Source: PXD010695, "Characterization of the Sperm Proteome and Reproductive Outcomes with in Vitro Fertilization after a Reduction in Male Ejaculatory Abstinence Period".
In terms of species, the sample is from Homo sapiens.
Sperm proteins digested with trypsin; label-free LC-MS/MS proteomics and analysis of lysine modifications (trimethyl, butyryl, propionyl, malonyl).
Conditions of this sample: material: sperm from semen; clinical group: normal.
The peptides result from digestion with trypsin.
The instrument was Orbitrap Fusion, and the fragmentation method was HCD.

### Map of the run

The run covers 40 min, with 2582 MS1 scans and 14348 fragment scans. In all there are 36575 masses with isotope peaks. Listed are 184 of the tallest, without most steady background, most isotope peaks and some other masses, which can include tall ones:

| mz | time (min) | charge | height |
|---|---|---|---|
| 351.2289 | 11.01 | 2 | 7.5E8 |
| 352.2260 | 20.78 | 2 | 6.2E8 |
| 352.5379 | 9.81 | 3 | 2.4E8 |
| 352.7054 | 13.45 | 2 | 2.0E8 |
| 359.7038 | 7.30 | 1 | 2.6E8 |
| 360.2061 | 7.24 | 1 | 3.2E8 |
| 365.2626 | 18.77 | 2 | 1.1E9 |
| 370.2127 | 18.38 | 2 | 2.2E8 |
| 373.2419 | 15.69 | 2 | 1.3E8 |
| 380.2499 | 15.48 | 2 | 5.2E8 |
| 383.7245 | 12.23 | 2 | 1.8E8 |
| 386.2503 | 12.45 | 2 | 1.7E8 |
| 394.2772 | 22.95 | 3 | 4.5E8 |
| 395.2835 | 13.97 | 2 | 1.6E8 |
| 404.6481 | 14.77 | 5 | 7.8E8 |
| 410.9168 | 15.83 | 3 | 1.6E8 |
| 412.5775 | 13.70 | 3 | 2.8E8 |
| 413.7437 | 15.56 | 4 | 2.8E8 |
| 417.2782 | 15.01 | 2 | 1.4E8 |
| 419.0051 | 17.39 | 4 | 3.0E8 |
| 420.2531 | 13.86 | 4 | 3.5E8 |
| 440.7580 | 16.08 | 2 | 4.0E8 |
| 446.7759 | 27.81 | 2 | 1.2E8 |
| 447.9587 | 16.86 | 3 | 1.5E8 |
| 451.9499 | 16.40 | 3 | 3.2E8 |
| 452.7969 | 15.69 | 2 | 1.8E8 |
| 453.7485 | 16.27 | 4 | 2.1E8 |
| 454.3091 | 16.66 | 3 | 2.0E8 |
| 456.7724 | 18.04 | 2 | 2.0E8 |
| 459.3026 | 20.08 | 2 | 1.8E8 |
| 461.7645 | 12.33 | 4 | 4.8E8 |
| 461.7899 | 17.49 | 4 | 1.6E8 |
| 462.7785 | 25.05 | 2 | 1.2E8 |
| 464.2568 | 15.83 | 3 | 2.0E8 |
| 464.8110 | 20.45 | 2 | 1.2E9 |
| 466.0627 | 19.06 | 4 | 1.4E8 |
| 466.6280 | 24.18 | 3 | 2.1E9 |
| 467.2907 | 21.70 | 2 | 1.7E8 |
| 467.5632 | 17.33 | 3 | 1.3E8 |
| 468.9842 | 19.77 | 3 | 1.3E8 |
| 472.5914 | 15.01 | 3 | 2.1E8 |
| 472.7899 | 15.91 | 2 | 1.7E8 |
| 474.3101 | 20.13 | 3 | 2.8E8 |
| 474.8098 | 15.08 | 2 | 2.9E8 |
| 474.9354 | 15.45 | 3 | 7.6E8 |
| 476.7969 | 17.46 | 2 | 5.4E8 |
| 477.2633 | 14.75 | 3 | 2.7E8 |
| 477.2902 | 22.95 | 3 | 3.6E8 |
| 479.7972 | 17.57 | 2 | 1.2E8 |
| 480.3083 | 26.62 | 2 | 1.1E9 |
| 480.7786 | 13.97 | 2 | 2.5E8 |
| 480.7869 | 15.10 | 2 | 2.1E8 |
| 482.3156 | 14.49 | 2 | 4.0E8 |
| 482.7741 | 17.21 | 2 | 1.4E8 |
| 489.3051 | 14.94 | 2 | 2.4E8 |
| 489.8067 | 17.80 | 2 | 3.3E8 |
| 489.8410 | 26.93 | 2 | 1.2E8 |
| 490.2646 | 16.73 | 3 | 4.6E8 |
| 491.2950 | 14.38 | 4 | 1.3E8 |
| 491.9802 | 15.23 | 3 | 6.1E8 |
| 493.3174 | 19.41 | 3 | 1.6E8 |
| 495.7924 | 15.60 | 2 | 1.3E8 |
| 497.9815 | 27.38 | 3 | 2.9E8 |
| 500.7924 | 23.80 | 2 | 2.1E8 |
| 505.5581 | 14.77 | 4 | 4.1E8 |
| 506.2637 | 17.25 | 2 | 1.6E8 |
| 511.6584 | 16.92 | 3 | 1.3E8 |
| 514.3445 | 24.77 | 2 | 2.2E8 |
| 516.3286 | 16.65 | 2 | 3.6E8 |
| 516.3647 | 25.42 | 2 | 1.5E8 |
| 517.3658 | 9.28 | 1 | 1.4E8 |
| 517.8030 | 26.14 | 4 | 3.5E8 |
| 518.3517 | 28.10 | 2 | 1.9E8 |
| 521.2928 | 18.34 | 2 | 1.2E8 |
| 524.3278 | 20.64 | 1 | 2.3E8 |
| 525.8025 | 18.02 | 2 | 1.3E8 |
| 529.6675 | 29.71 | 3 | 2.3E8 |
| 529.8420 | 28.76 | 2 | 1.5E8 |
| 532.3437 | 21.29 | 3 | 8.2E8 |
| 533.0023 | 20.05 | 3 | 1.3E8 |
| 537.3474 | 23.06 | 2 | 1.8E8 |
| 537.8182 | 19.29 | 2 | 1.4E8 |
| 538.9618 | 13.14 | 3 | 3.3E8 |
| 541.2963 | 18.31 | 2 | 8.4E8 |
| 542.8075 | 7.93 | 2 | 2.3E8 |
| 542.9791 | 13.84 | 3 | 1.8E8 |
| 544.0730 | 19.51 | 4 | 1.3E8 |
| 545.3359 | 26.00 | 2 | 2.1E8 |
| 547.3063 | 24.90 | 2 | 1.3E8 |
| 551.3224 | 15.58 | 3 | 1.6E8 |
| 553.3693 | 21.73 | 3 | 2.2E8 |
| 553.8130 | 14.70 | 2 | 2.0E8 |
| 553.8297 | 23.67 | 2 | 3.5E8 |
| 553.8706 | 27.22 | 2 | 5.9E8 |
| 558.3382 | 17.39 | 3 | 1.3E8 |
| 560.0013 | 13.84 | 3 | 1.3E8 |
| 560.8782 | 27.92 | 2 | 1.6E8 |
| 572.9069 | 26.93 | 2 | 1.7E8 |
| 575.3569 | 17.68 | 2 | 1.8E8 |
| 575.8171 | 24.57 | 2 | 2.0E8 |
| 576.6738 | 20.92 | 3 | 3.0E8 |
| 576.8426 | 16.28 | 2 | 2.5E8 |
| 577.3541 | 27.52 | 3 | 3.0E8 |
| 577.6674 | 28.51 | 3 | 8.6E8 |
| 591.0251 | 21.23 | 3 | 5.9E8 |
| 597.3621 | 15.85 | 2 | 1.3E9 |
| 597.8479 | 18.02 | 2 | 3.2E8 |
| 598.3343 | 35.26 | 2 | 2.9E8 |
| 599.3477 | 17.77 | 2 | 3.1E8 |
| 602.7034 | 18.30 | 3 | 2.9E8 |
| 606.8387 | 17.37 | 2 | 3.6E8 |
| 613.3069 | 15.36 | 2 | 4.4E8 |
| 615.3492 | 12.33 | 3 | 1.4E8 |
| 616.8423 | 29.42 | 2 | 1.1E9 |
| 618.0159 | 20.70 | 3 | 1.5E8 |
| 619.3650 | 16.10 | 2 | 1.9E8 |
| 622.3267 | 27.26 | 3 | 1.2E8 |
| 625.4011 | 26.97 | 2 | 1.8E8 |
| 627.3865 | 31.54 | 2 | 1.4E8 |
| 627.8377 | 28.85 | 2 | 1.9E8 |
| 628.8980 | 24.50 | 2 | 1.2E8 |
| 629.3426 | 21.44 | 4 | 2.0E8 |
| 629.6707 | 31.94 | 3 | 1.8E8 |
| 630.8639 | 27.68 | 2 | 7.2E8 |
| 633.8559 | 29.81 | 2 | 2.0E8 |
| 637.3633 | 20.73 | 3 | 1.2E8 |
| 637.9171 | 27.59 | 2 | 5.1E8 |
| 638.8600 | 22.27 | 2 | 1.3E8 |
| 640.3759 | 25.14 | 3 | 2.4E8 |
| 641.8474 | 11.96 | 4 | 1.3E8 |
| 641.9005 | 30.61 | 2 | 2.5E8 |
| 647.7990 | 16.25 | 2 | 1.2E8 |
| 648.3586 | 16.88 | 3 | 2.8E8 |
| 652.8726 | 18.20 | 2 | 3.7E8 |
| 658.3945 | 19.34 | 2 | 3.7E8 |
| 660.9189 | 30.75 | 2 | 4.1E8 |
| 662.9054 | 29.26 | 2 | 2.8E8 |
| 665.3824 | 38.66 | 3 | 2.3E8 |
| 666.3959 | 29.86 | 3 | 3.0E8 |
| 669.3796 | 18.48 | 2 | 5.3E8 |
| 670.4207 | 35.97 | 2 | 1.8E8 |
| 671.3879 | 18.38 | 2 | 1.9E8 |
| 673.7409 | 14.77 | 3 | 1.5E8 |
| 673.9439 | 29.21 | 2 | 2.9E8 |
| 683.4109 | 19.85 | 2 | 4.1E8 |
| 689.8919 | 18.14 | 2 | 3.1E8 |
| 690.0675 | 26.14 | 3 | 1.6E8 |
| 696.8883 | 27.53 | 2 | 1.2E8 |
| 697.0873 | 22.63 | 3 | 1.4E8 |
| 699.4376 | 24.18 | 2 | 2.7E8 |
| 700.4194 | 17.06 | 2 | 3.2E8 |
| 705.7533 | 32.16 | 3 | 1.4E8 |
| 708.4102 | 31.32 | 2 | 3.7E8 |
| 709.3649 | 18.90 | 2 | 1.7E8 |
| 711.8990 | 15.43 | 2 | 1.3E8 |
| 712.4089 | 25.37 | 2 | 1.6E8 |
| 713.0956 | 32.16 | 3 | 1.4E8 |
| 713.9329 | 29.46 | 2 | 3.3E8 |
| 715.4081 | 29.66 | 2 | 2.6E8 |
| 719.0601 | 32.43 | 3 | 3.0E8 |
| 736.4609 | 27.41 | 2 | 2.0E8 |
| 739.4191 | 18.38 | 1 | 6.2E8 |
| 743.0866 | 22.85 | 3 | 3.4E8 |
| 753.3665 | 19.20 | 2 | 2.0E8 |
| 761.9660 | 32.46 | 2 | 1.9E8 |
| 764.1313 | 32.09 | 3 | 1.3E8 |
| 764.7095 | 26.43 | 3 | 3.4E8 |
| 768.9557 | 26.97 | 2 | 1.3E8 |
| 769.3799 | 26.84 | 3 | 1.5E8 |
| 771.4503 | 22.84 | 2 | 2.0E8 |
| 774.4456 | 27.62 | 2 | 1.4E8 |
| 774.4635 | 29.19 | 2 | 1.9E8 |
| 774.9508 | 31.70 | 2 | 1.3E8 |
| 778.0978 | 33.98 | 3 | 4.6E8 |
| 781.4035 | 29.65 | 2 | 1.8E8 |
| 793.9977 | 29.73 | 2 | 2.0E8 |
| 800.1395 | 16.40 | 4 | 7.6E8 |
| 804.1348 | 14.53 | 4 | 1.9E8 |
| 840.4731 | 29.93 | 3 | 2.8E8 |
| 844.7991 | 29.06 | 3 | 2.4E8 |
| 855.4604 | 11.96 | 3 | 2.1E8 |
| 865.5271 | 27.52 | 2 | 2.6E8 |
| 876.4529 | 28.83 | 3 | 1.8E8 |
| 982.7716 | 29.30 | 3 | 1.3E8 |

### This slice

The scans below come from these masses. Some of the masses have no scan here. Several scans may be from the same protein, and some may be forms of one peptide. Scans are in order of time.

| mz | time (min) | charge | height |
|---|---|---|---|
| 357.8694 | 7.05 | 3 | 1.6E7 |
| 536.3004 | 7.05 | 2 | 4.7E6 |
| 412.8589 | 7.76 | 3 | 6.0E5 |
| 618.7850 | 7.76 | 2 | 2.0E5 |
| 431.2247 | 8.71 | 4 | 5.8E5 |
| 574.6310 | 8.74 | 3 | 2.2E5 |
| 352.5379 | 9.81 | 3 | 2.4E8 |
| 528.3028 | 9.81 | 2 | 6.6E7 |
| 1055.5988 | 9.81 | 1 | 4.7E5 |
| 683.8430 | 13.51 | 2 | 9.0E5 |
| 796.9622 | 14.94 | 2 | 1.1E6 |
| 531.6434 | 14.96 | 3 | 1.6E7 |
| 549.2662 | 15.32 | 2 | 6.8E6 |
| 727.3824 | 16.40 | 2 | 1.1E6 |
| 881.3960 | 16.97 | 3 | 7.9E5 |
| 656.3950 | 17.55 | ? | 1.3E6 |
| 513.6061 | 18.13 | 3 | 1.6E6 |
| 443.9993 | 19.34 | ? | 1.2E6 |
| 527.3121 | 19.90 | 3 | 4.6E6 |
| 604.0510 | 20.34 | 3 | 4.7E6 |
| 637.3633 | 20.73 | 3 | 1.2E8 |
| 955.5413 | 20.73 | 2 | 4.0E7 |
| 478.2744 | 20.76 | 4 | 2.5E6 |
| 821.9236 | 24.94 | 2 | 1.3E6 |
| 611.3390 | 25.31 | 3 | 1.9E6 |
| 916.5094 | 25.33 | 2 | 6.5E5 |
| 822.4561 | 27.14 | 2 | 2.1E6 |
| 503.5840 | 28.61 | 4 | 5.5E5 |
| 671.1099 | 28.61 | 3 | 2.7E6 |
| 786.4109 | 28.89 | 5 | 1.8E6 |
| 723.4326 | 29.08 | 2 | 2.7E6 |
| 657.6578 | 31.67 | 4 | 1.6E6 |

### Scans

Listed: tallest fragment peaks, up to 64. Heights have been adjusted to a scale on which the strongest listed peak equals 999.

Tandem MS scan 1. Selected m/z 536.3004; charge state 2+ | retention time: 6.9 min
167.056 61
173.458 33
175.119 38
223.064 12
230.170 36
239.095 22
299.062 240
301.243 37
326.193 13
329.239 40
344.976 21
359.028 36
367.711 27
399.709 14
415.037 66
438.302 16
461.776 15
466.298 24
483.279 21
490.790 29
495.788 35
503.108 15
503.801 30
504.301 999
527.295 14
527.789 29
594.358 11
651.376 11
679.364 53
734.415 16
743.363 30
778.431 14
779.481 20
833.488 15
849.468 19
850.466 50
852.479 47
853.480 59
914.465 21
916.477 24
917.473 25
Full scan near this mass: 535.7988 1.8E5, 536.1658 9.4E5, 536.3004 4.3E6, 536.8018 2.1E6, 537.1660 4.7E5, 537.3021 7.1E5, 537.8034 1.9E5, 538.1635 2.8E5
Ion assignments:
175.119 → y1
230.170 → whole tag
301.243 → a1
326.193 → b4++
329.239 → b1
399.709 → b5++
438.302 → a2
466.298 → b2
504.301 → p-CH4SO++
527.295 → p-H2O++
527.789 → p-NH3++
594.358 → b3
651.376 → b4
679.364 → y6-CH4SO
734.415 → b5-CH4SO
743.363 → y6
833.488 → b6-CH4SO
Best candidate: [TMT6plex]-VHQGM[Oxidation]VR
Chance of being right: 90%
Source protein: Isoaspartyl peptidase/L-asparaginase (ASRGL1, Q7L266)

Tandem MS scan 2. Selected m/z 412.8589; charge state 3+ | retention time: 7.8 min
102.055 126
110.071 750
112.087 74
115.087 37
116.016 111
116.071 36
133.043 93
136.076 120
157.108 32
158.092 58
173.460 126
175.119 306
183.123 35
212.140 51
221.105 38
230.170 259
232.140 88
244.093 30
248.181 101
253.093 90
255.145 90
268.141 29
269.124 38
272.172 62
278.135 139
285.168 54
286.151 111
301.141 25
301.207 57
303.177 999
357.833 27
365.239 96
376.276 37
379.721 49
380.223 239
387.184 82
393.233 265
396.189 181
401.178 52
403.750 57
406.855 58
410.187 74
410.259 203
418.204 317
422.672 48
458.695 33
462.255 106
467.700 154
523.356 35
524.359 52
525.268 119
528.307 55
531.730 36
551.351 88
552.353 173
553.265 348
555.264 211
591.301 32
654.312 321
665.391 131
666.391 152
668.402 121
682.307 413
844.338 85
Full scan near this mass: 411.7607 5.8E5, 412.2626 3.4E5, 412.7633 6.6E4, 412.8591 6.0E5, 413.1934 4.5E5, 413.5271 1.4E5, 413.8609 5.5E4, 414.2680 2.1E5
Ion assignments:
102.055 → immonium E
110.071 → immonium H
112.087 → immonium R-NH3
133.043 → immonium C(cam)
136.076 → immonium Y
157.108 → y1-H2O
158.092 → y1-NH3
175.119 → y1
230.170 → whole tag
244.093 → int(DQ)
253.093 → int(HD)
278.135 → y4++
285.168 → y2-H2O
286.151 → y2-NH3
303.177 → y2
365.239 → a1
393.233 → b1
401.178 → y3-NH3
406.855 → p-H2O+++
410.187 → b4++
418.204 → y3
422.672 → y6++
458.695 → b5-H2O++
467.700 → b5++
525.268 → a2
531.730 → b6++
553.265 → b2
555.264 → y4
654.312 → a3
682.307 → b3
844.338 → y6
Best candidate: [TMT6plex]-YC[Carbamidomethyl]EHDQR
Chance of being right: 99%
Source protein: Cryptic family protein 1B (CFC1B, P0CG36) (or a close relative)

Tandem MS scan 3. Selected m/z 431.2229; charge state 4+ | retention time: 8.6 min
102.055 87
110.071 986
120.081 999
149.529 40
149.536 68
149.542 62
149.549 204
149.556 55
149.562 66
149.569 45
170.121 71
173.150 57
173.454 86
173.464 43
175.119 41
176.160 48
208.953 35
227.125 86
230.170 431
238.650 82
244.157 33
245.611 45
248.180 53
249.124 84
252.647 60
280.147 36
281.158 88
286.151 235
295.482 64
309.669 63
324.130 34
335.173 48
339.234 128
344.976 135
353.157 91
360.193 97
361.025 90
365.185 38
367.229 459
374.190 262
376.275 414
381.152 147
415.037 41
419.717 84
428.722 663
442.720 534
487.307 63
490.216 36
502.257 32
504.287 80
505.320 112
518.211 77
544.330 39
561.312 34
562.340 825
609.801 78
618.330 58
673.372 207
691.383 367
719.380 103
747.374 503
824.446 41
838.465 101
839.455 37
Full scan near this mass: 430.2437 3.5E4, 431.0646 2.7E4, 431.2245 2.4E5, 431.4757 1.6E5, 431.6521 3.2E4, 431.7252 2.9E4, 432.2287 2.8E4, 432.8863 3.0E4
Ion assignments:
102.055 → immonium E
110.071 → immonium H
120.081 → immonium F
230.170 → whole tag
244.157 → y2-H2O++
252.647 → b2++
281.158 → b3++
295.482 → b6+++
309.669 → b4++
324.130 → int(GEH)
339.234 → a1
365.185 → b5-H2O++
367.229 → b1
374.190 → b5++
376.275 → y1
381.152 → int(HGGE)
442.720 → b6++
487.307 → y2-H2O
504.287 → b2
505.320 → y2
544.330 → y3-H2O
561.312 → b3
562.340 → y3
609.801 → y9++
618.330 → b4
673.372 → y4-H2O
691.383 → y4
719.380 → a5
747.374 → b5
Best candidate: [TMT6plex]-HHGGEHFEGEK[TMT6plex]
Chance of being right: 99%
Source protein: Carboxypeptidase B (CPB1, P15086)

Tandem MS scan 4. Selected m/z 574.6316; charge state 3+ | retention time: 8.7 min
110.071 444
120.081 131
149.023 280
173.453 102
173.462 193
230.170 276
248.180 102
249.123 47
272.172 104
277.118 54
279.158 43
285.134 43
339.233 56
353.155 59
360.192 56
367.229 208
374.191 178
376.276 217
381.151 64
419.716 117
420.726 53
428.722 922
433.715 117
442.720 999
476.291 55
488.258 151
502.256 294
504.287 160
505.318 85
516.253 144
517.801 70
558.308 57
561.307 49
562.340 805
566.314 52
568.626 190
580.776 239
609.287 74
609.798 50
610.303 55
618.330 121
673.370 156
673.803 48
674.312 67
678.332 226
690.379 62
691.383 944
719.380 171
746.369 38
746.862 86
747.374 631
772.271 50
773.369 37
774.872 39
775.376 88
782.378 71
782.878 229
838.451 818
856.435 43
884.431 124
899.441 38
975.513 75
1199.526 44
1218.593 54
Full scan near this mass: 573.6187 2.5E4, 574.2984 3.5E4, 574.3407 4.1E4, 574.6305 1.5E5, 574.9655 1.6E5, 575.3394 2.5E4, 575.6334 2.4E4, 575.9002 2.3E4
Same neutral mass as scan 3, at another charge and at about the same time. Recurring here: scan 3's b5, b5++, b6++, y1, y2, y3, y4 and y9++.
Ion assignments:
110.071 → immonium H
120.081 → immonium F
230.170 → whole tag
249.123 → int(FE-CO)
277.118 → int(FE)
285.134 → int(HF)
339.233 → a1
367.229 → b1
374.191 → b5++
376.276 → y1
381.151 → int(HGGE)
433.715 → b6-H2O++
442.720 → b6++
476.291 → a2
488.258 → y6++
504.287 → b2
505.318 → y2
516.253 → b7++
561.307 → b3
562.340 → y3
568.626 → p-H2O+++
580.776 → b8++
609.287 → b9++
609.798 → y9++
610.303 → y9++ isotope
618.330 → b4
673.370 → y4-H2O
673.803 → b10++
678.332 → y10++
691.383 → y4
719.380 → a5
747.374 → b5
838.451 → y5
856.435 → a6
884.431 → b6
975.513 → y6
1218.593 → y9
Best candidate: [TMT6plex]-HHGGEHFEGEK[TMT6plex]
Chance of being right: 99%
Source protein: Carboxypeptidase B (CPB1, P15086)

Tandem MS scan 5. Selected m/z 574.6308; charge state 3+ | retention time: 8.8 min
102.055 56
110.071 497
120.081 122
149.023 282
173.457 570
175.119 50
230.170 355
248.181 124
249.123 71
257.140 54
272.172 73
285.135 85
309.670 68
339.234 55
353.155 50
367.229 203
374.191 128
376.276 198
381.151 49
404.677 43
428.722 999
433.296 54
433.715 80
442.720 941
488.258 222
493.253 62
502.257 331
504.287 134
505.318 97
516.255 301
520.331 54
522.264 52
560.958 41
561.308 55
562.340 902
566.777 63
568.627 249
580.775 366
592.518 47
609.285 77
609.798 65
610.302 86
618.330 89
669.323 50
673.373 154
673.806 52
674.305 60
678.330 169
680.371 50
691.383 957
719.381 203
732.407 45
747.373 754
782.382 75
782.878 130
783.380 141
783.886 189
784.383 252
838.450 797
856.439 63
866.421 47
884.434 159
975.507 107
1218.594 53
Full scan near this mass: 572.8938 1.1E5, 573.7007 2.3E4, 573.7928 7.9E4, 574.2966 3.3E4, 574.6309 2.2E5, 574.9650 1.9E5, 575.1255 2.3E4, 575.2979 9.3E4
The same precursor as scan 4 and at about the same time. Recurring here: scan 4's y3, y4, y5, y6, y6++, y9, y9++ and y10++.
Ion assignments:
102.055 → immonium E
110.071 → immonium H
120.081 → immonium F
230.170 → whole tag
257.140 → int(HF-CO)
285.135 → int(HF)
309.670 → b4++
339.234 → a1
367.229 → b1
374.191 → b5++
376.276 → y1
381.151 → int(HGGE)
433.715 → b6-H2O++
442.720 → b6++
488.258 → y6++
504.287 → b2
505.318 → y2
516.255 → b7++
561.308 → b3
562.340 → y3
568.627 → p-H2O+++
580.775 → b8++
609.285 → b9++
609.798 → y9++
610.302 → y9++ isotope
618.330 → b4
669.323 → y10-H2O++
673.373 → y4-H2O
673.806 → b10++
674.305 → b10++ isotope
678.330 → y10++
691.383 → y4
719.381 → a5
747.373 → b5
838.450 → y5
856.439 → a6
866.421 → b6-H2O
884.434 → b6
975.507 → y6
1218.594 → y9
Best candidate: [TMT6plex]-HHGGEHFEGEK[TMT6plex]
Chance of being right: 99%
Source protein: Carboxypeptidase B (CPB1, P15086)

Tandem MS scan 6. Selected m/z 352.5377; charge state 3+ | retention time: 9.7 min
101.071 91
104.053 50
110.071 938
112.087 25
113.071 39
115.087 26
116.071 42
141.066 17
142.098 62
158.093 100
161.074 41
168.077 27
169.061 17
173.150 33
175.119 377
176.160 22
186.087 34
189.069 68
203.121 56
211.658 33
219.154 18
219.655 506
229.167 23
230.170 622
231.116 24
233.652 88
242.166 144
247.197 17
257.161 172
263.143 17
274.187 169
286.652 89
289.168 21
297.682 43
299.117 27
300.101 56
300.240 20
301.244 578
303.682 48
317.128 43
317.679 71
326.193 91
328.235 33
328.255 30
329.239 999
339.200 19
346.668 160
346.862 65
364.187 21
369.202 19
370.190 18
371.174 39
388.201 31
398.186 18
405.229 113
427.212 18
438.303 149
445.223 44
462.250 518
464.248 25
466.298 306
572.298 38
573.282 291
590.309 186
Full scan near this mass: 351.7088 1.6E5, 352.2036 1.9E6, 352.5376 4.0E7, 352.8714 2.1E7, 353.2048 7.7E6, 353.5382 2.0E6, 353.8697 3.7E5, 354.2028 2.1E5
Compared with scan 1, the neutral mass is about 15.99 Da lighter. Recurring here: scan 1's b1, b2, b4++ and y1.
Ion assignments:
101.071 → immonium Q
104.053 → immonium M
110.071 → immonium H
112.087 → immonium R-NH3
158.093 → y1-NH3
161.074 → int(GM-CO)
175.119 → y1
186.087 → int(QG)
189.069 → int(GM)
203.121 → int(MV-CO)
230.170 → whole tag
231.116 → int(MV)
233.652 → b2++
257.161 → y2-NH3
274.187 → y2
289.168 → b3-NH3++
297.682 → b3++
301.244 → a1
317.128 → int(QGM)
317.679 → b4-NH3++
326.193 → b4++
329.239 → b1
346.862 → p-NH3+++
364.187 → y6++
388.201 → y3-NH3
405.229 → y3
438.303 → a2
445.223 → y4-NH3
462.250 → y4
466.298 → b2
573.282 → y5-NH3
590.309 → y5
Best candidate: [TMT6plex]-VHQGMVR
Chance of being right: 99%
Source protein: Isoaspartyl peptidase/L-asparaginase (ASRGL1, Q7L266)

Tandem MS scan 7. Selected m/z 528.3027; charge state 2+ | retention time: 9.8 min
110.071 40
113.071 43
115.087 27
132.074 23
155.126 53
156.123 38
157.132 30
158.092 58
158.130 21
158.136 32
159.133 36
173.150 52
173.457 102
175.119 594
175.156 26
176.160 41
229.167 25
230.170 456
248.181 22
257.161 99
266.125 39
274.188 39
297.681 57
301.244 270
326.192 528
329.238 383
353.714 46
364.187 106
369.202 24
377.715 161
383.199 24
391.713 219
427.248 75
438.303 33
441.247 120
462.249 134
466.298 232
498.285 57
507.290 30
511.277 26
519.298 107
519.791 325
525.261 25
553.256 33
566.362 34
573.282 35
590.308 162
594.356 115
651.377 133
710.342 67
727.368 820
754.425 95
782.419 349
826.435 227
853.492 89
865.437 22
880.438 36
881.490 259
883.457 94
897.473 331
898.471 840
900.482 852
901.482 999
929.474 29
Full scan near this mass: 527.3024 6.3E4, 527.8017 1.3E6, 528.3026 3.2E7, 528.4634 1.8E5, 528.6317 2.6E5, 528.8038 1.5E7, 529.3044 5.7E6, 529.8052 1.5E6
Same neutral mass as scan 6, in a different charge state and at about the same time. Recurring here: that scan's b1, b2, b4++, y1, y2, y4, y5 and y6++.
Ion assignments:
110.071 → immonium H
158.092 → y1-NH3
175.119 → y1
230.170 → whole tag
257.161 → y2-NH3
266.125 → int(HQ)
274.188 → y2
301.244 → a1
326.192 → b4++
329.238 → b1
364.187 → y6++
383.199 → b5-NH3++
391.713 → b5++
438.303 → a2
441.247 → b6++
462.249 → y4
466.298 → b2
519.298 → p-H2O++
519.791 → p-NH3++
566.362 → a3
573.282 → y5-NH3
590.308 → y5
594.356 → b3
651.377 → b4
710.342 → y6-NH3
727.368 → y6
754.425 → a5
782.419 → b5
853.492 → a6
881.490 → b6
Best candidate: [TMT6plex]-VHQGMVR
Chance of being right: 99%
Source protein: Isoaspartyl peptidase/L-asparaginase (ASRGL1, Q7L266)

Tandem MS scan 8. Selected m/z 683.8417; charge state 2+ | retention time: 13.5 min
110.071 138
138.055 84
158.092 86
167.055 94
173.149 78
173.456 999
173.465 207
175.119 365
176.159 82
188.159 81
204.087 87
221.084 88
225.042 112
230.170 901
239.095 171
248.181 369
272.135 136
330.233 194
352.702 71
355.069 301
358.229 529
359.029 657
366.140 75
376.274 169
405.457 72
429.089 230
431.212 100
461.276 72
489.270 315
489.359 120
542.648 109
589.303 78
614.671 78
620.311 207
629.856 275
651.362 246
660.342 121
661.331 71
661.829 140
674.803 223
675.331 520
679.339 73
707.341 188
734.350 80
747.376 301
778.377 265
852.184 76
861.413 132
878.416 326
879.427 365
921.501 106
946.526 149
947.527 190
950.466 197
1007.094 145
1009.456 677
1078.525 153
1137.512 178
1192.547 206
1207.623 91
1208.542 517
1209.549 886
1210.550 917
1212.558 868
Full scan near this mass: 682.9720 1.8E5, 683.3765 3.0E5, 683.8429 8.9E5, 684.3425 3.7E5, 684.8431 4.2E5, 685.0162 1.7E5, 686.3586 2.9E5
Ion assignments:
158.092 → y1-NH3
175.119 → y1
230.170 → whole tag
272.135 → y2-NH3
330.233 → a1
358.229 → b1
461.276 → a2
489.270 → b2
589.303 → y5
620.311 → b3
660.342 → y6
675.331 → p-NH3++
707.341 → b4
747.376 → y7
778.377 → b5
861.413 → b6-H2O
878.416 → y8
879.427 → b6
950.466 → b7
1009.456 → y9
1078.525 → b8
Best candidate: [TMT6plex]-QMMSATAQNR
Chance of being right: 99%
Source protein: Sorting nexin-8 (SNX8, Q9Y5X2)

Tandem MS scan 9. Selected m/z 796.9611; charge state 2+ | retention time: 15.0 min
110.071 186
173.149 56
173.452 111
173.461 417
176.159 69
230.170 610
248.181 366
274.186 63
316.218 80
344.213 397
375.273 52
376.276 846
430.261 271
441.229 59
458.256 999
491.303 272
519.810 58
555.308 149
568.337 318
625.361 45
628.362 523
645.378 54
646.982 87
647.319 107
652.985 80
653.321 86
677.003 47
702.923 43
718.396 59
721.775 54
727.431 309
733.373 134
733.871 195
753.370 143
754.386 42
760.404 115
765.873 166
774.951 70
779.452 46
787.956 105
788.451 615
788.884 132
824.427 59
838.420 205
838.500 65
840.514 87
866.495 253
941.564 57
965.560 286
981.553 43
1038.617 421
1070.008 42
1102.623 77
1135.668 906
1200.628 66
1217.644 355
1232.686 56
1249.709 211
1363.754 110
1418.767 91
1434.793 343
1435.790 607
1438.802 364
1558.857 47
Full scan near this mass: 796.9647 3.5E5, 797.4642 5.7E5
Ion assignments:
110.071 → immonium H
230.170 → whole tag
316.218 → a1
344.213 → b1
376.276 → y1
430.261 → a2
441.229 → b2-NH3
458.256 → b2
491.303 → y2
519.810 → y7++
555.308 → b3
568.337 → y8++
625.361 → y9++
628.362 → y3
727.431 → y4
787.956 → p-H2O++
788.451 → p-NH3++
838.500 → a6
840.514 → y5
866.495 → b6
941.564 → y6
965.560 → b7
1038.617 → y7
1102.623 → b8
1135.668 → y8
1200.628 → b9-NH3
1217.644 → b9
1232.686 → y9-NH3
1249.709 → y9
Best candidate: [TMT6plex]-NNPPTIVHDK[TMT6plex]
Chance of being right: 99%
Source protein: Target of Myb1 membrane trafficking protein (TOM1, O60784)

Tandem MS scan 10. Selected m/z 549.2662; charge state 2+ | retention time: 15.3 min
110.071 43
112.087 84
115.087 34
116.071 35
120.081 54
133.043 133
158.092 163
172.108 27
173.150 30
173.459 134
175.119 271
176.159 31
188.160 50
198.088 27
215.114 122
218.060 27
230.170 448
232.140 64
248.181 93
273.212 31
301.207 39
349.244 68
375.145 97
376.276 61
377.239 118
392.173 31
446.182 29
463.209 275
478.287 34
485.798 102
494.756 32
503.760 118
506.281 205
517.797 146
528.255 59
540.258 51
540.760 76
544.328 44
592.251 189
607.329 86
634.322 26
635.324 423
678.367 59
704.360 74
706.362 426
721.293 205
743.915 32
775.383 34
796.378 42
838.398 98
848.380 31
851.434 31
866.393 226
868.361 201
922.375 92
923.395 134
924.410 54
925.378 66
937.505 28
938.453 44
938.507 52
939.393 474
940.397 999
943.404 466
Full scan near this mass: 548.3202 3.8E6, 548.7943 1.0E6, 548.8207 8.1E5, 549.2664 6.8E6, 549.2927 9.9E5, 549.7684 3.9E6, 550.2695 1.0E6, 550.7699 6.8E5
Ion assignments:
112.087 → immonium R-NH3
120.081 → immonium F
133.043 → immonium C(cam)
158.092 → y1-NH3
175.119 → y1
215.114 → y2-NH3
218.060 → int(C[Carbamidomethyl]G)
230.170 → whole tag
232.140 → y2
349.244 → a1
375.145 → y3-NH3
377.239 → b1
392.173 → y3
446.182 → y4-NH3
463.209 → y4
478.287 → a2
506.281 → b2
540.258 → p-H2O++
592.251 → y5
607.329 → a3
635.324 → b3
678.367 → a4
706.362 → b4
721.293 → y6
838.398 → a5
848.380 → b5-H2O
866.393 → b5
Best candidate: [TMT6plex]-FEEAC[Carbamidomethyl]GR
Chance of being right: 99%
Source protein: RalA-binding protein 1 (RALBP1, Q15311)

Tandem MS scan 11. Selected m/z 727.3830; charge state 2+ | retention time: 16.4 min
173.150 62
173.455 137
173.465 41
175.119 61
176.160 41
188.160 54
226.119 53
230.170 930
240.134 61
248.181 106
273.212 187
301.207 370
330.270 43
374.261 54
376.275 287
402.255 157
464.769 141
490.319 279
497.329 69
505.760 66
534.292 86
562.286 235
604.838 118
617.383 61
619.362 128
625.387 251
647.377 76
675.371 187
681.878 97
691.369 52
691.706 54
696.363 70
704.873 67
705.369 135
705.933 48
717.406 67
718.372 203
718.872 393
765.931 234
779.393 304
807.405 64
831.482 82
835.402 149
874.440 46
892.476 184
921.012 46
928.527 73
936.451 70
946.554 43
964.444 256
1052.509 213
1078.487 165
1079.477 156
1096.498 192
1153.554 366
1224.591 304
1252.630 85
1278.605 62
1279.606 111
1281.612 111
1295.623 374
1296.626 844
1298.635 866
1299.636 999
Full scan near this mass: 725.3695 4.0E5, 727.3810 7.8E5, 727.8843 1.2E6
Ion assignments:
230.170 → whole tag
273.212 → a1
301.207 → b1
374.261 → a2
376.275 → y1
402.255 → b2
490.319 → y2
534.292 → a3
562.286 → b3
619.362 → y3
647.377 → a4
675.371 → b4
718.372 → p-H2O++
718.872 → p-NH3++
779.393 → y4
807.405 → a5
835.402 → b5
892.476 → y5
936.451 → a6
964.444 → b6
1052.509 → y6
1078.487 → b7
1153.554 → y7
Best candidate: [TMT6plex]-ATC[Carbamidomethyl]LC[Carbamidomethyl]ENK[TMT6plex]
Chance of being right: 99%
Source protein: Cysteine-rich secretory protein 2 (CRISP2, P16562)

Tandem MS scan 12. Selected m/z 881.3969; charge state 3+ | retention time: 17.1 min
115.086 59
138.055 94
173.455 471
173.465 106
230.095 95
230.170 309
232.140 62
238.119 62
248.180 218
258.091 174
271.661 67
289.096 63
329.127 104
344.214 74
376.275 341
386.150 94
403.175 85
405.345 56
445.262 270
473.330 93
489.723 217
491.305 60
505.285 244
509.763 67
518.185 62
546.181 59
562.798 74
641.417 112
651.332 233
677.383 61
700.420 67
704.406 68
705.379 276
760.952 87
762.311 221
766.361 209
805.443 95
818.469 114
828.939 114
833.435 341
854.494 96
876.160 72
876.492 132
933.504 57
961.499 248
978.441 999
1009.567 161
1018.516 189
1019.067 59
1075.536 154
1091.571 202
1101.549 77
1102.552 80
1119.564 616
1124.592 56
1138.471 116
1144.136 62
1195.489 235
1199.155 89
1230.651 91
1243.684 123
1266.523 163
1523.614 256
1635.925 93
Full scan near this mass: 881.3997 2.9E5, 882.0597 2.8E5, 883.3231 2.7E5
Ion assignments:
230.095 → int(PC[Carbamidomethyl]-CO)
230.170 → whole tag
258.091 → int(PC[Carbamidomethyl])
289.096 → int(C[Carbamidomethyl]AG)
329.127 → int(PC[Carbamidomethyl]A)
344.214 → b1
376.275 → y1
386.150 → int(PC[Carbamidomethyl]AG)
445.262 → b2
489.723 → y6++
491.305 → y2
546.181 → int(PC[Carbamidomethyl]AGC[Carbamidomethyl])
651.332 → y3
677.383 → a4
705.379 → b4
762.311 → y11++
766.361 → y4
805.443 → a5
833.435 → b5
933.504 → a6
961.499 → b6
978.441 → y6
1018.516 → b7
1091.571 → a8
1101.549 → b8-H2O
1102.552 → b8-H2O isotope
1119.564 → b8
1138.471 → y7
1195.489 → y8
1266.523 → y9
1523.614 → y11
Best candidate: [TMT6plex]-NTPYQQGTPC[Carbamidomethyl]AGC[Carbamidomethyl]PDDC[Carbamidomethyl]DK[TMT6plex]
Chance of being right: 99%
Source protein: Cysteine-rich secretory protein 2 (CRISP2, P16562)

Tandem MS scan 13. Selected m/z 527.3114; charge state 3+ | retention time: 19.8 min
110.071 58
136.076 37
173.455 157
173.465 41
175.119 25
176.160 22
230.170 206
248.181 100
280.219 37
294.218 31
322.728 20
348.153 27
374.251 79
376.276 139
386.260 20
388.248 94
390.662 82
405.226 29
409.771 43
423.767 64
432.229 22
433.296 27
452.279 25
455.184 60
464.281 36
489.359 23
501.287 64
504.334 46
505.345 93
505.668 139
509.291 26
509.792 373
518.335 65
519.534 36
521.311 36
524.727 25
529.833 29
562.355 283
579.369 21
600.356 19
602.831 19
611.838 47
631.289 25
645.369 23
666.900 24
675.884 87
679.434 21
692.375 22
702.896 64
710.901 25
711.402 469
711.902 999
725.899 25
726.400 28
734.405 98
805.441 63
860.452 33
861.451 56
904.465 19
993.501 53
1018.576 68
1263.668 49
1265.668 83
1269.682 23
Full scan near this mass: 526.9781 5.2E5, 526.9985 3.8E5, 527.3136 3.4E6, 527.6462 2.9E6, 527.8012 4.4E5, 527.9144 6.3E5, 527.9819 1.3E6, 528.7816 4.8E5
Ion assignments:
230.170 → whole tag
294.218 → b1++
322.728 → b2++
376.276 → y1
388.248 → b3++
423.767 → b4++
452.279 → b5++
509.792 → b6++
521.311 → p-H2O+++
562.355 → y2
602.831 → b7++
734.405 → y4
805.441 → y5
993.501 → y7
1018.576 → b6
Best candidate: [TMT6plex]-K[TMT6plex]GMAGDWK[TMT6plex]
Chance of being right: 99%
Source protein: Sulfotransferase 1A1 (SULT1A1, P50225) (or a close relative)

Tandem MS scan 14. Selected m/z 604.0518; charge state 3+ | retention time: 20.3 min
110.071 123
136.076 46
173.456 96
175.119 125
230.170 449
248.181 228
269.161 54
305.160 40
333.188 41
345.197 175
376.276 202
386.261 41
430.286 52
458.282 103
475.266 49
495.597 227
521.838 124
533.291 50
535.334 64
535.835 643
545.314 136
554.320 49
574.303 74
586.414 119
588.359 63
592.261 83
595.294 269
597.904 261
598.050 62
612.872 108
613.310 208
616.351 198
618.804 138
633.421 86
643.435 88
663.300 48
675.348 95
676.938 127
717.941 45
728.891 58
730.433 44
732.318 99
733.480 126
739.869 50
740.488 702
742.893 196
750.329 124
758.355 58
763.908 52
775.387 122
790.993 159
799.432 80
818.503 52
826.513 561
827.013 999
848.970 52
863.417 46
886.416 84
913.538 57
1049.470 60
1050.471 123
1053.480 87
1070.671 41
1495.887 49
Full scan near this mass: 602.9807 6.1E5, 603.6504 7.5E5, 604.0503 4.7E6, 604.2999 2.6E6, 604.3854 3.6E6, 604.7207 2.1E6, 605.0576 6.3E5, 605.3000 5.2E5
Ion assignments:
230.170 → whole tag
345.197 → b1
376.276 → y1
430.286 → a2
458.282 → b2
535.835 → b6++
545.314 → b3
586.414 → y3
588.359 → a4
597.904 → y7++
598.050 → p-H2O+++
612.872 → b8++
616.351 → b4
633.421 → y8++
643.435 → y4
676.938 → y9++
717.941 → b10++
733.480 → y10++
740.488 → y5
1070.671 → b6
Best candidate: [TMT6plex]-DISAPK[TMT6plex]PGPLK[TMT6plex]
Chance of being right: 99%
Source protein: Cytoskeleton-associated protein 5 (CKAP5, Q14008)

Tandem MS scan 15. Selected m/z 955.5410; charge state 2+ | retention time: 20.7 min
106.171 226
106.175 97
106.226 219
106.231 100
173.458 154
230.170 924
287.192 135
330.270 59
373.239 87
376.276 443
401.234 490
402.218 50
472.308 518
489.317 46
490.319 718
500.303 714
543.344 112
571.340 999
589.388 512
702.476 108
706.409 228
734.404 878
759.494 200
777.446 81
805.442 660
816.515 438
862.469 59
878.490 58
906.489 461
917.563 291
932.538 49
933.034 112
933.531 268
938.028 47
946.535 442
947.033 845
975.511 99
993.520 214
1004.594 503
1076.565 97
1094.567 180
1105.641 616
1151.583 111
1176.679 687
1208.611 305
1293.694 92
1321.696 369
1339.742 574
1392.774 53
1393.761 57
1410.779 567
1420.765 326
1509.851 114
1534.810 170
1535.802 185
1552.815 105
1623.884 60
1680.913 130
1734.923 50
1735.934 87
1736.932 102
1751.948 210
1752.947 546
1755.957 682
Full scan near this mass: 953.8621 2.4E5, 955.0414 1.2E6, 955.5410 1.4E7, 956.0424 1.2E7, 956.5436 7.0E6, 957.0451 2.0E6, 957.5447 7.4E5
Ion assignments:
230.170 → whole tag
287.192 → b1
373.239 → a2
376.276 → y1
401.234 → b2
472.308 → a3
490.319 → y2
500.303 → b3
543.344 → a4
571.340 → b4
589.388 → y3
702.476 → y4
706.409 → a5
734.404 → b5
759.494 → y5
777.446 → a6
805.442 → b6
816.515 → y6
878.490 → a7
906.489 → b7
917.563 → y7
946.535 → p-H2O++
947.033 → p-NH3++
975.511 → b8-H2O
993.520 → b8
1004.594 → y8
1076.565 → b9-H2O
1094.567 → b9
1105.641 → y9
1151.583 → b10
1176.679 → y10
1208.611 → b11
1293.694 → a12
1321.696 → b12
1339.742 → y11
1392.774 → y12-H2O
1393.761 → y12-NH3
1410.779 → y12
1420.765 → b13
1509.851 → y13
1534.810 → b14
1535.802 → b14 isotope
1623.884 → y14
Best candidate: [TMT6plex]-GNVAYATSTGGIVNK[TMT6plex]
Chance of being right: 99%
Source protein: Isoaspartyl peptidase/L-asparaginase (ASRGL1, Q7L266)

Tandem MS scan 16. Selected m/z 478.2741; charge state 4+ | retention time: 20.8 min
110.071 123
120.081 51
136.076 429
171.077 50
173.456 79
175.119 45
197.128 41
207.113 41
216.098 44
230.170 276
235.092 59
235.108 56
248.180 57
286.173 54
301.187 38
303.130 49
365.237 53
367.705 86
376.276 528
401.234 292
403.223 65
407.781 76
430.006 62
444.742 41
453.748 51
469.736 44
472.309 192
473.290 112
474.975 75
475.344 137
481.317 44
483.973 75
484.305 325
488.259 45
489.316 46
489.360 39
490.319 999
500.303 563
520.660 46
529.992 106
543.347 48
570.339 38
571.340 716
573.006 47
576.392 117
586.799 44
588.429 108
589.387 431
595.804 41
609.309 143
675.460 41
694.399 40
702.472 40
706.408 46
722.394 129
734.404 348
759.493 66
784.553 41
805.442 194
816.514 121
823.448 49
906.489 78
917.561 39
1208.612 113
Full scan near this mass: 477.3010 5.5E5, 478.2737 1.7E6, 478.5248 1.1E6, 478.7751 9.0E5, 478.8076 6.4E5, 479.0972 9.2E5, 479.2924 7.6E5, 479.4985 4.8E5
The same neutral mass as scan 15, in a different charge state and at about the same time. The peaks in common include that scan's b11, y1, y2, y3, y4, y5, y6 and y7.
Ion assignments:
136.076 → immonium Y
207.113 → int(AY-CO)
216.098 → int(TGG)
230.170 → whole tag
235.108 → int(AY)
303.130 → int(STGG)
376.276 → y1
401.234 → b2
472.309 → a3
473.290 → y2-NH3
490.319 → y2
500.303 → b3
543.347 → a4
571.340 → b4
589.387 → y3
702.472 → y4
706.408 → a5
734.404 → b5
759.493 → y5
805.442 → b6
816.514 → y6
906.489 → b7
917.561 → y7
1208.612 → b11
Best candidate: [TMT6plex]-GNVAYATSTGGIVNK[TMT6plex]
Chance of being right: 99%
Source protein: Isoaspartyl peptidase/L-asparaginase (ASRGL1, Q7L266)

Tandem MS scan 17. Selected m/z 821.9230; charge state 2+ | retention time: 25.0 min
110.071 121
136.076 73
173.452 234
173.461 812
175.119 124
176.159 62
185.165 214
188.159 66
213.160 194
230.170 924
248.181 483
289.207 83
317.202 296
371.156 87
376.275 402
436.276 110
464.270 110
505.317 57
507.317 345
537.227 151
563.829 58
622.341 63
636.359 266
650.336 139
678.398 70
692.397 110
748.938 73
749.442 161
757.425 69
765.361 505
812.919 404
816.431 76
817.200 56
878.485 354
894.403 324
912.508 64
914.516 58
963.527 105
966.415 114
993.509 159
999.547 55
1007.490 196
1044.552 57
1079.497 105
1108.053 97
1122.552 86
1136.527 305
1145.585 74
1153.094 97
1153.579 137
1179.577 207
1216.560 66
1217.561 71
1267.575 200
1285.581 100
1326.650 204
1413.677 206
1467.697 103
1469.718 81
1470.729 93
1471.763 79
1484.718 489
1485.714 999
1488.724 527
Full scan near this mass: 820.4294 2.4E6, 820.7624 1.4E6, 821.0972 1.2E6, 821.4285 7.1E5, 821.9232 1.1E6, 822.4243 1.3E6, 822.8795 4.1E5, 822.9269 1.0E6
Ion assignments:
230.170 → whole tag
289.207 → a1
317.202 → b1
376.275 → y1
436.276 → a2
464.270 → b2
507.317 → y2
622.341 → a4
636.359 → y3
650.336 → b4
749.442 → y4
765.361 → b5
812.919 → p-H2O++
878.485 → y5
894.403 → b6
993.509 → y6
1007.490 → b7
1122.552 → y7
1136.527 → b8
1179.577 → y8
1267.575 → b9
1326.650 → y9
Best candidate: [TMT6plex]-SFGEDEIEMK[TMT6plex]
Chance of being right: 99%
Source protein: Rhophilin-2 (RHPN2, Q8IUC4) (or a close relative)

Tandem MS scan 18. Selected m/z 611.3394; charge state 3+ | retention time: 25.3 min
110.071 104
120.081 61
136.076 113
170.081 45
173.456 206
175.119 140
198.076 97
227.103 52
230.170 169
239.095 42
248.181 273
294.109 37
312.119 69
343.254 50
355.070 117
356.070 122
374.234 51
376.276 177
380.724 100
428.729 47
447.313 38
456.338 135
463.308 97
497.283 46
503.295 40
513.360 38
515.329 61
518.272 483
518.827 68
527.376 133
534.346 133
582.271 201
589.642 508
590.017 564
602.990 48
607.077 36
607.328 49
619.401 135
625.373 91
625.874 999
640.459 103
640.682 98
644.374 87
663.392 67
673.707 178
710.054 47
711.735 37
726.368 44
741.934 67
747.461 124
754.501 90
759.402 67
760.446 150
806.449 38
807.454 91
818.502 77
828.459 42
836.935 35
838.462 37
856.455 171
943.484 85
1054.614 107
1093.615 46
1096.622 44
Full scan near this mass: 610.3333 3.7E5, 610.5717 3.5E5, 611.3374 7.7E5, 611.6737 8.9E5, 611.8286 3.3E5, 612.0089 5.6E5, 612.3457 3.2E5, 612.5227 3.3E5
Ion assignments:
136.076 → immonium Y
175.119 → y1
230.170 → whole tag
343.254 → b1
428.729 → y8++
456.338 → b2
515.329 → y5
619.401 → b3
644.374 → y6
747.461 → b4
759.402 → y7
818.502 → b5
856.455 → y8
943.484 → y9
Best candidate: [TMT6plex]-IIYQAASPDEGALVR
Chance of being right: 99%
Source protein: Isoform 3 of Phospholipid-transporting ATPase IA (ATP8A1, Q9Y2Q0-3) (or a close relative)

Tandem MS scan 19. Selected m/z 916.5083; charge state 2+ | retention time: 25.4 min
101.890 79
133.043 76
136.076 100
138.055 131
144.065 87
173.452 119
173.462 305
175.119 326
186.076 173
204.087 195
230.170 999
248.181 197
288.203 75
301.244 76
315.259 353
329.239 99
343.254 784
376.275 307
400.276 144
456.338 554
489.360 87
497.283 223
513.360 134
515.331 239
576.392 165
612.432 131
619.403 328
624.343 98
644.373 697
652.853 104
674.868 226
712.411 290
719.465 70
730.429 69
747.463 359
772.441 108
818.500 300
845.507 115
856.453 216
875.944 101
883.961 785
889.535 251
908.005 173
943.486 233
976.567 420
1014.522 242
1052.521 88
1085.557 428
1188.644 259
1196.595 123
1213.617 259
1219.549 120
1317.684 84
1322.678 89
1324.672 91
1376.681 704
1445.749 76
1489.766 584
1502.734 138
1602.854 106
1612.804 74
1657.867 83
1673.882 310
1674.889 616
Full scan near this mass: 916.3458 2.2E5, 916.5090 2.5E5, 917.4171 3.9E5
Same neutral mass as scan 18, at another charge and at about the same time. Shared peaks include scan 18's b3, b4, b5, y1, y5, y6, y8 and y9.
Ion assignments:
136.076 → immonium Y
175.119 → y1
230.170 → whole tag
315.259 → a1
343.254 → b1
456.338 → b2
515.331 → y5
619.403 → b3
644.373 → y6
719.465 → a4
730.429 → b4-NH3
747.463 → b4
818.500 → b5
856.453 → y8
889.535 → b6
908.005 → p-NH3++
943.486 → y9
976.567 → b7
1014.522 → y10
1085.557 → y11
1188.644 → b9
1196.595 → y12-NH3
1213.617 → y12
1317.684 → b10
1376.681 → y13
1445.749 → b12
1489.766 → y14
Best candidate: [TMT6plex]-IIYQAASPDEGALVR
Chance of being right: 99%
Source protein: Isoform 3 of Phospholipid-transporting ATPase IA (ATP8A1, Q9Y2Q0-3) (or a close relative)

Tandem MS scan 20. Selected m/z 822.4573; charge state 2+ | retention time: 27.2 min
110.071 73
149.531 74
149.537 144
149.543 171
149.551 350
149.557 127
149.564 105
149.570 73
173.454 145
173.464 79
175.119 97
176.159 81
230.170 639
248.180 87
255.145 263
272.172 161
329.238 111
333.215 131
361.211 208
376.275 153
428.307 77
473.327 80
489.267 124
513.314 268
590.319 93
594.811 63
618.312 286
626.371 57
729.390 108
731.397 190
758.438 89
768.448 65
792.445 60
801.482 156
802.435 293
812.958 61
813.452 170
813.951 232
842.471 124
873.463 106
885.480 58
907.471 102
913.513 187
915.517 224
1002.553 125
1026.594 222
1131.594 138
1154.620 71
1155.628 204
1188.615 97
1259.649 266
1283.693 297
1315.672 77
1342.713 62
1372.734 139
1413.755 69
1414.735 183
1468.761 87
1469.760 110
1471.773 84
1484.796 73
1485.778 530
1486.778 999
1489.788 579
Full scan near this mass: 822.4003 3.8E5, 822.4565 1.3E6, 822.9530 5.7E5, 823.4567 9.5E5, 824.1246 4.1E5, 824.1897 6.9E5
Ion assignments:
175.119 → y1
230.170 → whole tag
255.145 → y2-NH3
272.172 → y2
333.215 → a1
361.211 → b1
489.267 → b2
513.314 → y5
590.319 → a3
618.312 → b3
729.390 → y7
731.397 → b4
802.435 → b5
813.452 → p-H2O++
813.951 → p-H2O++ isotope
842.471 → y8
913.513 → y9
915.517 → b6
1002.553 → b7
1026.594 → y10
1131.594 → b8
1155.628 → y11
1188.615 → b9
1259.649 → b10
1283.693 → y12
1372.734 → b11
Best candidate: [TMT6plex]-MQELALSEGALPR
Chance of being right: 99%
Source protein: DnaJ homolog subfamily C member 13 (DNAJC13, O75165)

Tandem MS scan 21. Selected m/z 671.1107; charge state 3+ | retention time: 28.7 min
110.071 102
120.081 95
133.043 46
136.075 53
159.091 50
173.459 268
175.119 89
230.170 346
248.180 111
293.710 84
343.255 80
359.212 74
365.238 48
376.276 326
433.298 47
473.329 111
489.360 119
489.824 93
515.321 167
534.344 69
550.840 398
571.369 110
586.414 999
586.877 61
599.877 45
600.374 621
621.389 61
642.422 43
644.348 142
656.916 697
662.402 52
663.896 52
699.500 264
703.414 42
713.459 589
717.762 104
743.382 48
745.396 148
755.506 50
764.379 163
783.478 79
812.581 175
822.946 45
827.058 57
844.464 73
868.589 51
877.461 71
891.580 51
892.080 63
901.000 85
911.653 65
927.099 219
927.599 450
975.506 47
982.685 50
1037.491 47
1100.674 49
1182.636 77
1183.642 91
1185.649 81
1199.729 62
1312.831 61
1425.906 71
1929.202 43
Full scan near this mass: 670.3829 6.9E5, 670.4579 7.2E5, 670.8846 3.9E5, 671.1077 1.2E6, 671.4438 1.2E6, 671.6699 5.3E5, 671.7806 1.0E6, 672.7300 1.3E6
Ion assignments:
230.170 → whole tag
293.710 → y3++
359.212 → b1
376.276 → y1
489.360 → y2
515.321 → b5++
550.840 → b6++
586.414 → y3
600.374 → b7++
656.916 → b8++
699.500 → y4
713.459 → b9++
812.581 → y5
827.058 → y11++
911.653 → y6
982.685 → y7
1100.674 → b6
1312.831 → b8
1425.906 → b9
Best candidate: [TMT6plex]-EALK[TMT6plex]EAVILPIK[TMT6plex]
Chance of being right: 99%
Source protein: Vacuolar protein sorting-associated protein 4A (VPS4A, Q9UN37) (or a close relative)

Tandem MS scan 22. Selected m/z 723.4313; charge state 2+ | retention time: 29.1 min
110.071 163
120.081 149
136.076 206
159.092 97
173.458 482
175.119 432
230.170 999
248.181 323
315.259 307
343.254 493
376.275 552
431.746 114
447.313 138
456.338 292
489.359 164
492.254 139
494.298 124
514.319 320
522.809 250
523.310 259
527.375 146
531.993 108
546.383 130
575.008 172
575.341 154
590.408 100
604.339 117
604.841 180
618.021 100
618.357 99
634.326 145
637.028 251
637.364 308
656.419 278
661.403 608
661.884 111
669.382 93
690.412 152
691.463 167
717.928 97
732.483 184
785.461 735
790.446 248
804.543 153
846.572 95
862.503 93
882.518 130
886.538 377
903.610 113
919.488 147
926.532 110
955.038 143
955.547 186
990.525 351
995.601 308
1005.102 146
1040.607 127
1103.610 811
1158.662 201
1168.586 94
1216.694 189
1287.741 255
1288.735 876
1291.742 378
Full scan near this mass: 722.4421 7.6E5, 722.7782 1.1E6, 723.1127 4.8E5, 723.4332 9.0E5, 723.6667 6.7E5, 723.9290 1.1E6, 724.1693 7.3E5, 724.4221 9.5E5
Ion assignments:
136.076 → immonium Y
175.119 → y1
230.170 → whole tag
315.259 → a1
343.254 → b1
456.338 → b2
527.375 → b3
656.419 → b4
661.403 → y5
785.461 → b5
790.446 → y6
882.518 → b6
919.488 → y7
990.525 → y8
995.601 → b7
1103.610 → y9
1158.662 → b8
Best candidate: [TMT6plex]-ILAEEPIYIR
Chance of being right: 99%
Source protein: NACHT, LRR and PYD domains-containing protein 2 (NLRP2, Q9NX02)

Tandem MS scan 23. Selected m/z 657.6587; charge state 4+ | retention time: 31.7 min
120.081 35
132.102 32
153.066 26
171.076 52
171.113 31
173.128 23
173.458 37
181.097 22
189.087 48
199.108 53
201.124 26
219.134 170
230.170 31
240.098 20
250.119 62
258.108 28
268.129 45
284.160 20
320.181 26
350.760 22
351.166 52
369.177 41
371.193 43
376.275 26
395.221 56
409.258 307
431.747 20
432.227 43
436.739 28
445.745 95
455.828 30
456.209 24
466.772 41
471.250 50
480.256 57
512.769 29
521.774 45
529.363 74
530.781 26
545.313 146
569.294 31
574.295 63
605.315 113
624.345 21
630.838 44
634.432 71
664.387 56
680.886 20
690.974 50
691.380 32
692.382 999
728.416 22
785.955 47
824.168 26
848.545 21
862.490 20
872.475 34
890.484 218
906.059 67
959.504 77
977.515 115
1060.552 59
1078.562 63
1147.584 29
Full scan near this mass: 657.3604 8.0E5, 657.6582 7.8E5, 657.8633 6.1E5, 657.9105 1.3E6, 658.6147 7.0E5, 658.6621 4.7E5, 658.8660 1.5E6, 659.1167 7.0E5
Ion assignments:
120.081 → immonium F
230.170 → whole tag
350.760 → b2++
409.258 → y5++
455.828 → b4++
466.772 → y6++
529.363 → b5++
624.345 → y9++
634.432 → b7++
680.886 → y10++
690.974 → b8++
728.416 → y11-H2O++
785.955 → y12++
848.545 → b11++
906.059 → b12++
Best candidate: [TMT6plex]-LK[TMT6plex]PIFPLILSDDPTSK[TMT6plex]R
Chance of being right: 90%
Source protein: Testis-specific gene 13 protein (TSGA13, Q96PP4)

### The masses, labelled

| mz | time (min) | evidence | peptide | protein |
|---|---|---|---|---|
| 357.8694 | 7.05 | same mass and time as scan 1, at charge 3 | [TMT6plex]-VHQGM[Oxidation]VR | ASRGL1 |
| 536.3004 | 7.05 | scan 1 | [TMT6plex]-VHQGM[Oxidation]VR | ASRGL1 |
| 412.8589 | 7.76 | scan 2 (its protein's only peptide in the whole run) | [TMT6plex]-YC[Carbamidomethyl]EHDQR | CFC1B (or a close relative) (rests on one peptide) |
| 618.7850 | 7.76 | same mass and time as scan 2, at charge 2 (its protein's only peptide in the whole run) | [TMT6plex]-YC[Carbamidomethyl]EHDQR | CFC1B (or a close relative) (rests on one peptide) |
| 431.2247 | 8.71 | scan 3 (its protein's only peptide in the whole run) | [TMT6plex]-HHGGEHFEGEK[TMT6plex] | CPB1 (rests on one peptide) |
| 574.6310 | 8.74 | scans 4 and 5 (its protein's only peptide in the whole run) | [TMT6plex]-HHGGEHFEGEK[TMT6plex] | CPB1 (rests on one peptide) |
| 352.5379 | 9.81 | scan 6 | [TMT6plex]-VHQGMVR | ASRGL1 |
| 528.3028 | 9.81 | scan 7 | [TMT6plex]-VHQGMVR | ASRGL1 |
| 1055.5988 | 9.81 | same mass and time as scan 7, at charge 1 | [TMT6plex]-VHQGMVR | ASRGL1 |
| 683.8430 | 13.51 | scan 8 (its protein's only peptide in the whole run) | [TMT6plex]-QMMSATAQNR | SNX8 (rests on one peptide) |
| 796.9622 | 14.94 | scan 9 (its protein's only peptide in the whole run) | [TMT6plex]-NNPPTIVHDK[TMT6plex] | TOM1 (rests on one peptide) |
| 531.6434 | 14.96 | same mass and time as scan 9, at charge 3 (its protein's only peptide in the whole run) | [TMT6plex]-NNPPTIVHDK[TMT6plex] | TOM1 (rests on one peptide) |
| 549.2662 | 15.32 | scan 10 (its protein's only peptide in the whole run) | [TMT6plex]-FEEAC[Carbamidomethyl]GR | RALBP1 (rests on one peptide) |
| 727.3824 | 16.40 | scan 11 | [TMT6plex]-ATC[Carbamidomethyl]LC[Carbamidomethyl]ENK[TMT6plex] | CRISP2 |
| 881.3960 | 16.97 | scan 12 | [TMT6plex]-NTPYQQGTPC[Carbamidomethyl]AGC[Carbamidomethyl]PDDC[Carbamidomethyl]DK[TMT6plex] | CRISP2 |
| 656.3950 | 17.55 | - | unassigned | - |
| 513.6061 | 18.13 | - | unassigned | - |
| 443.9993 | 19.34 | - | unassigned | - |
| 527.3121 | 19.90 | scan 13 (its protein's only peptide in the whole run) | [TMT6plex]-K[TMT6plex]GMAGDWK[TMT6plex] | SULT1A1 (or a close relative) (rests on one peptide) |
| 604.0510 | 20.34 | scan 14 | [TMT6plex]-DISAPK[TMT6plex]PGPLK[TMT6plex] | CKAP5 |
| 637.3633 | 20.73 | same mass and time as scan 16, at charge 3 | [TMT6plex]-GNVAYATSTGGIVNK[TMT6plex] | ASRGL1 |
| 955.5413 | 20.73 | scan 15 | [TMT6plex]-GNVAYATSTGGIVNK[TMT6plex] | ASRGL1 |
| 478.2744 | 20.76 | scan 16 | [TMT6plex]-GNVAYATSTGGIVNK[TMT6plex] | ASRGL1 |
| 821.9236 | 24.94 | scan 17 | [TMT6plex]-SFGEDEIEMK[TMT6plex] | RHPN2 (or a close relative) |
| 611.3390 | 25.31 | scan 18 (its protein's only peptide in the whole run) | [TMT6plex]-IIYQAASPDEGALVR | ATP8A1 (or a close relative) (rests on one peptide) |
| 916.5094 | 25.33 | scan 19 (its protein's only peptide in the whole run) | [TMT6plex]-IIYQAASPDEGALVR | ATP8A1 (or a close relative) (rests on one peptide) |
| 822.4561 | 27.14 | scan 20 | [TMT6plex]-MQELALSEGALPR | DNAJC13 |
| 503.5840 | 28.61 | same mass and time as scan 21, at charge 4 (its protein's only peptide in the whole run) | [TMT6plex]-EALK[TMT6plex]EAVILPIK[TMT6plex] | VPS4A (or a close relative) (rests on one peptide) |
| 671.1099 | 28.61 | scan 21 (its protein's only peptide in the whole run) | [TMT6plex]-EALK[TMT6plex]EAVILPIK[TMT6plex] | VPS4A (or a close relative) (rests on one peptide) |
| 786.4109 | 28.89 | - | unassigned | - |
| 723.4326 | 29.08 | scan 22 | [TMT6plex]-ILAEEPIYIR | NLRP2 |
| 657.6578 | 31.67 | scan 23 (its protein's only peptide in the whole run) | [TMT6plex]-LK[TMT6plex]PIFPLILSDDPTSK[TMT6plex]R | TSGA13 (rests on one peptide) |

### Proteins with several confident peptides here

- Scans 1, 6, 7, 15 and 16: 2 peptides of Isoaspartyl peptidase/L-asparaginase (ASRGL1, Q7L266). These scans cover residues 23-29 and 178-192 of its 308 residues.
- Scans 11 and 12: 2 peptides of Cysteine-rich secretory protein 2 (CRISP2, P16562). These scans cover residues 180-198 and 234-241 of its 243 residues.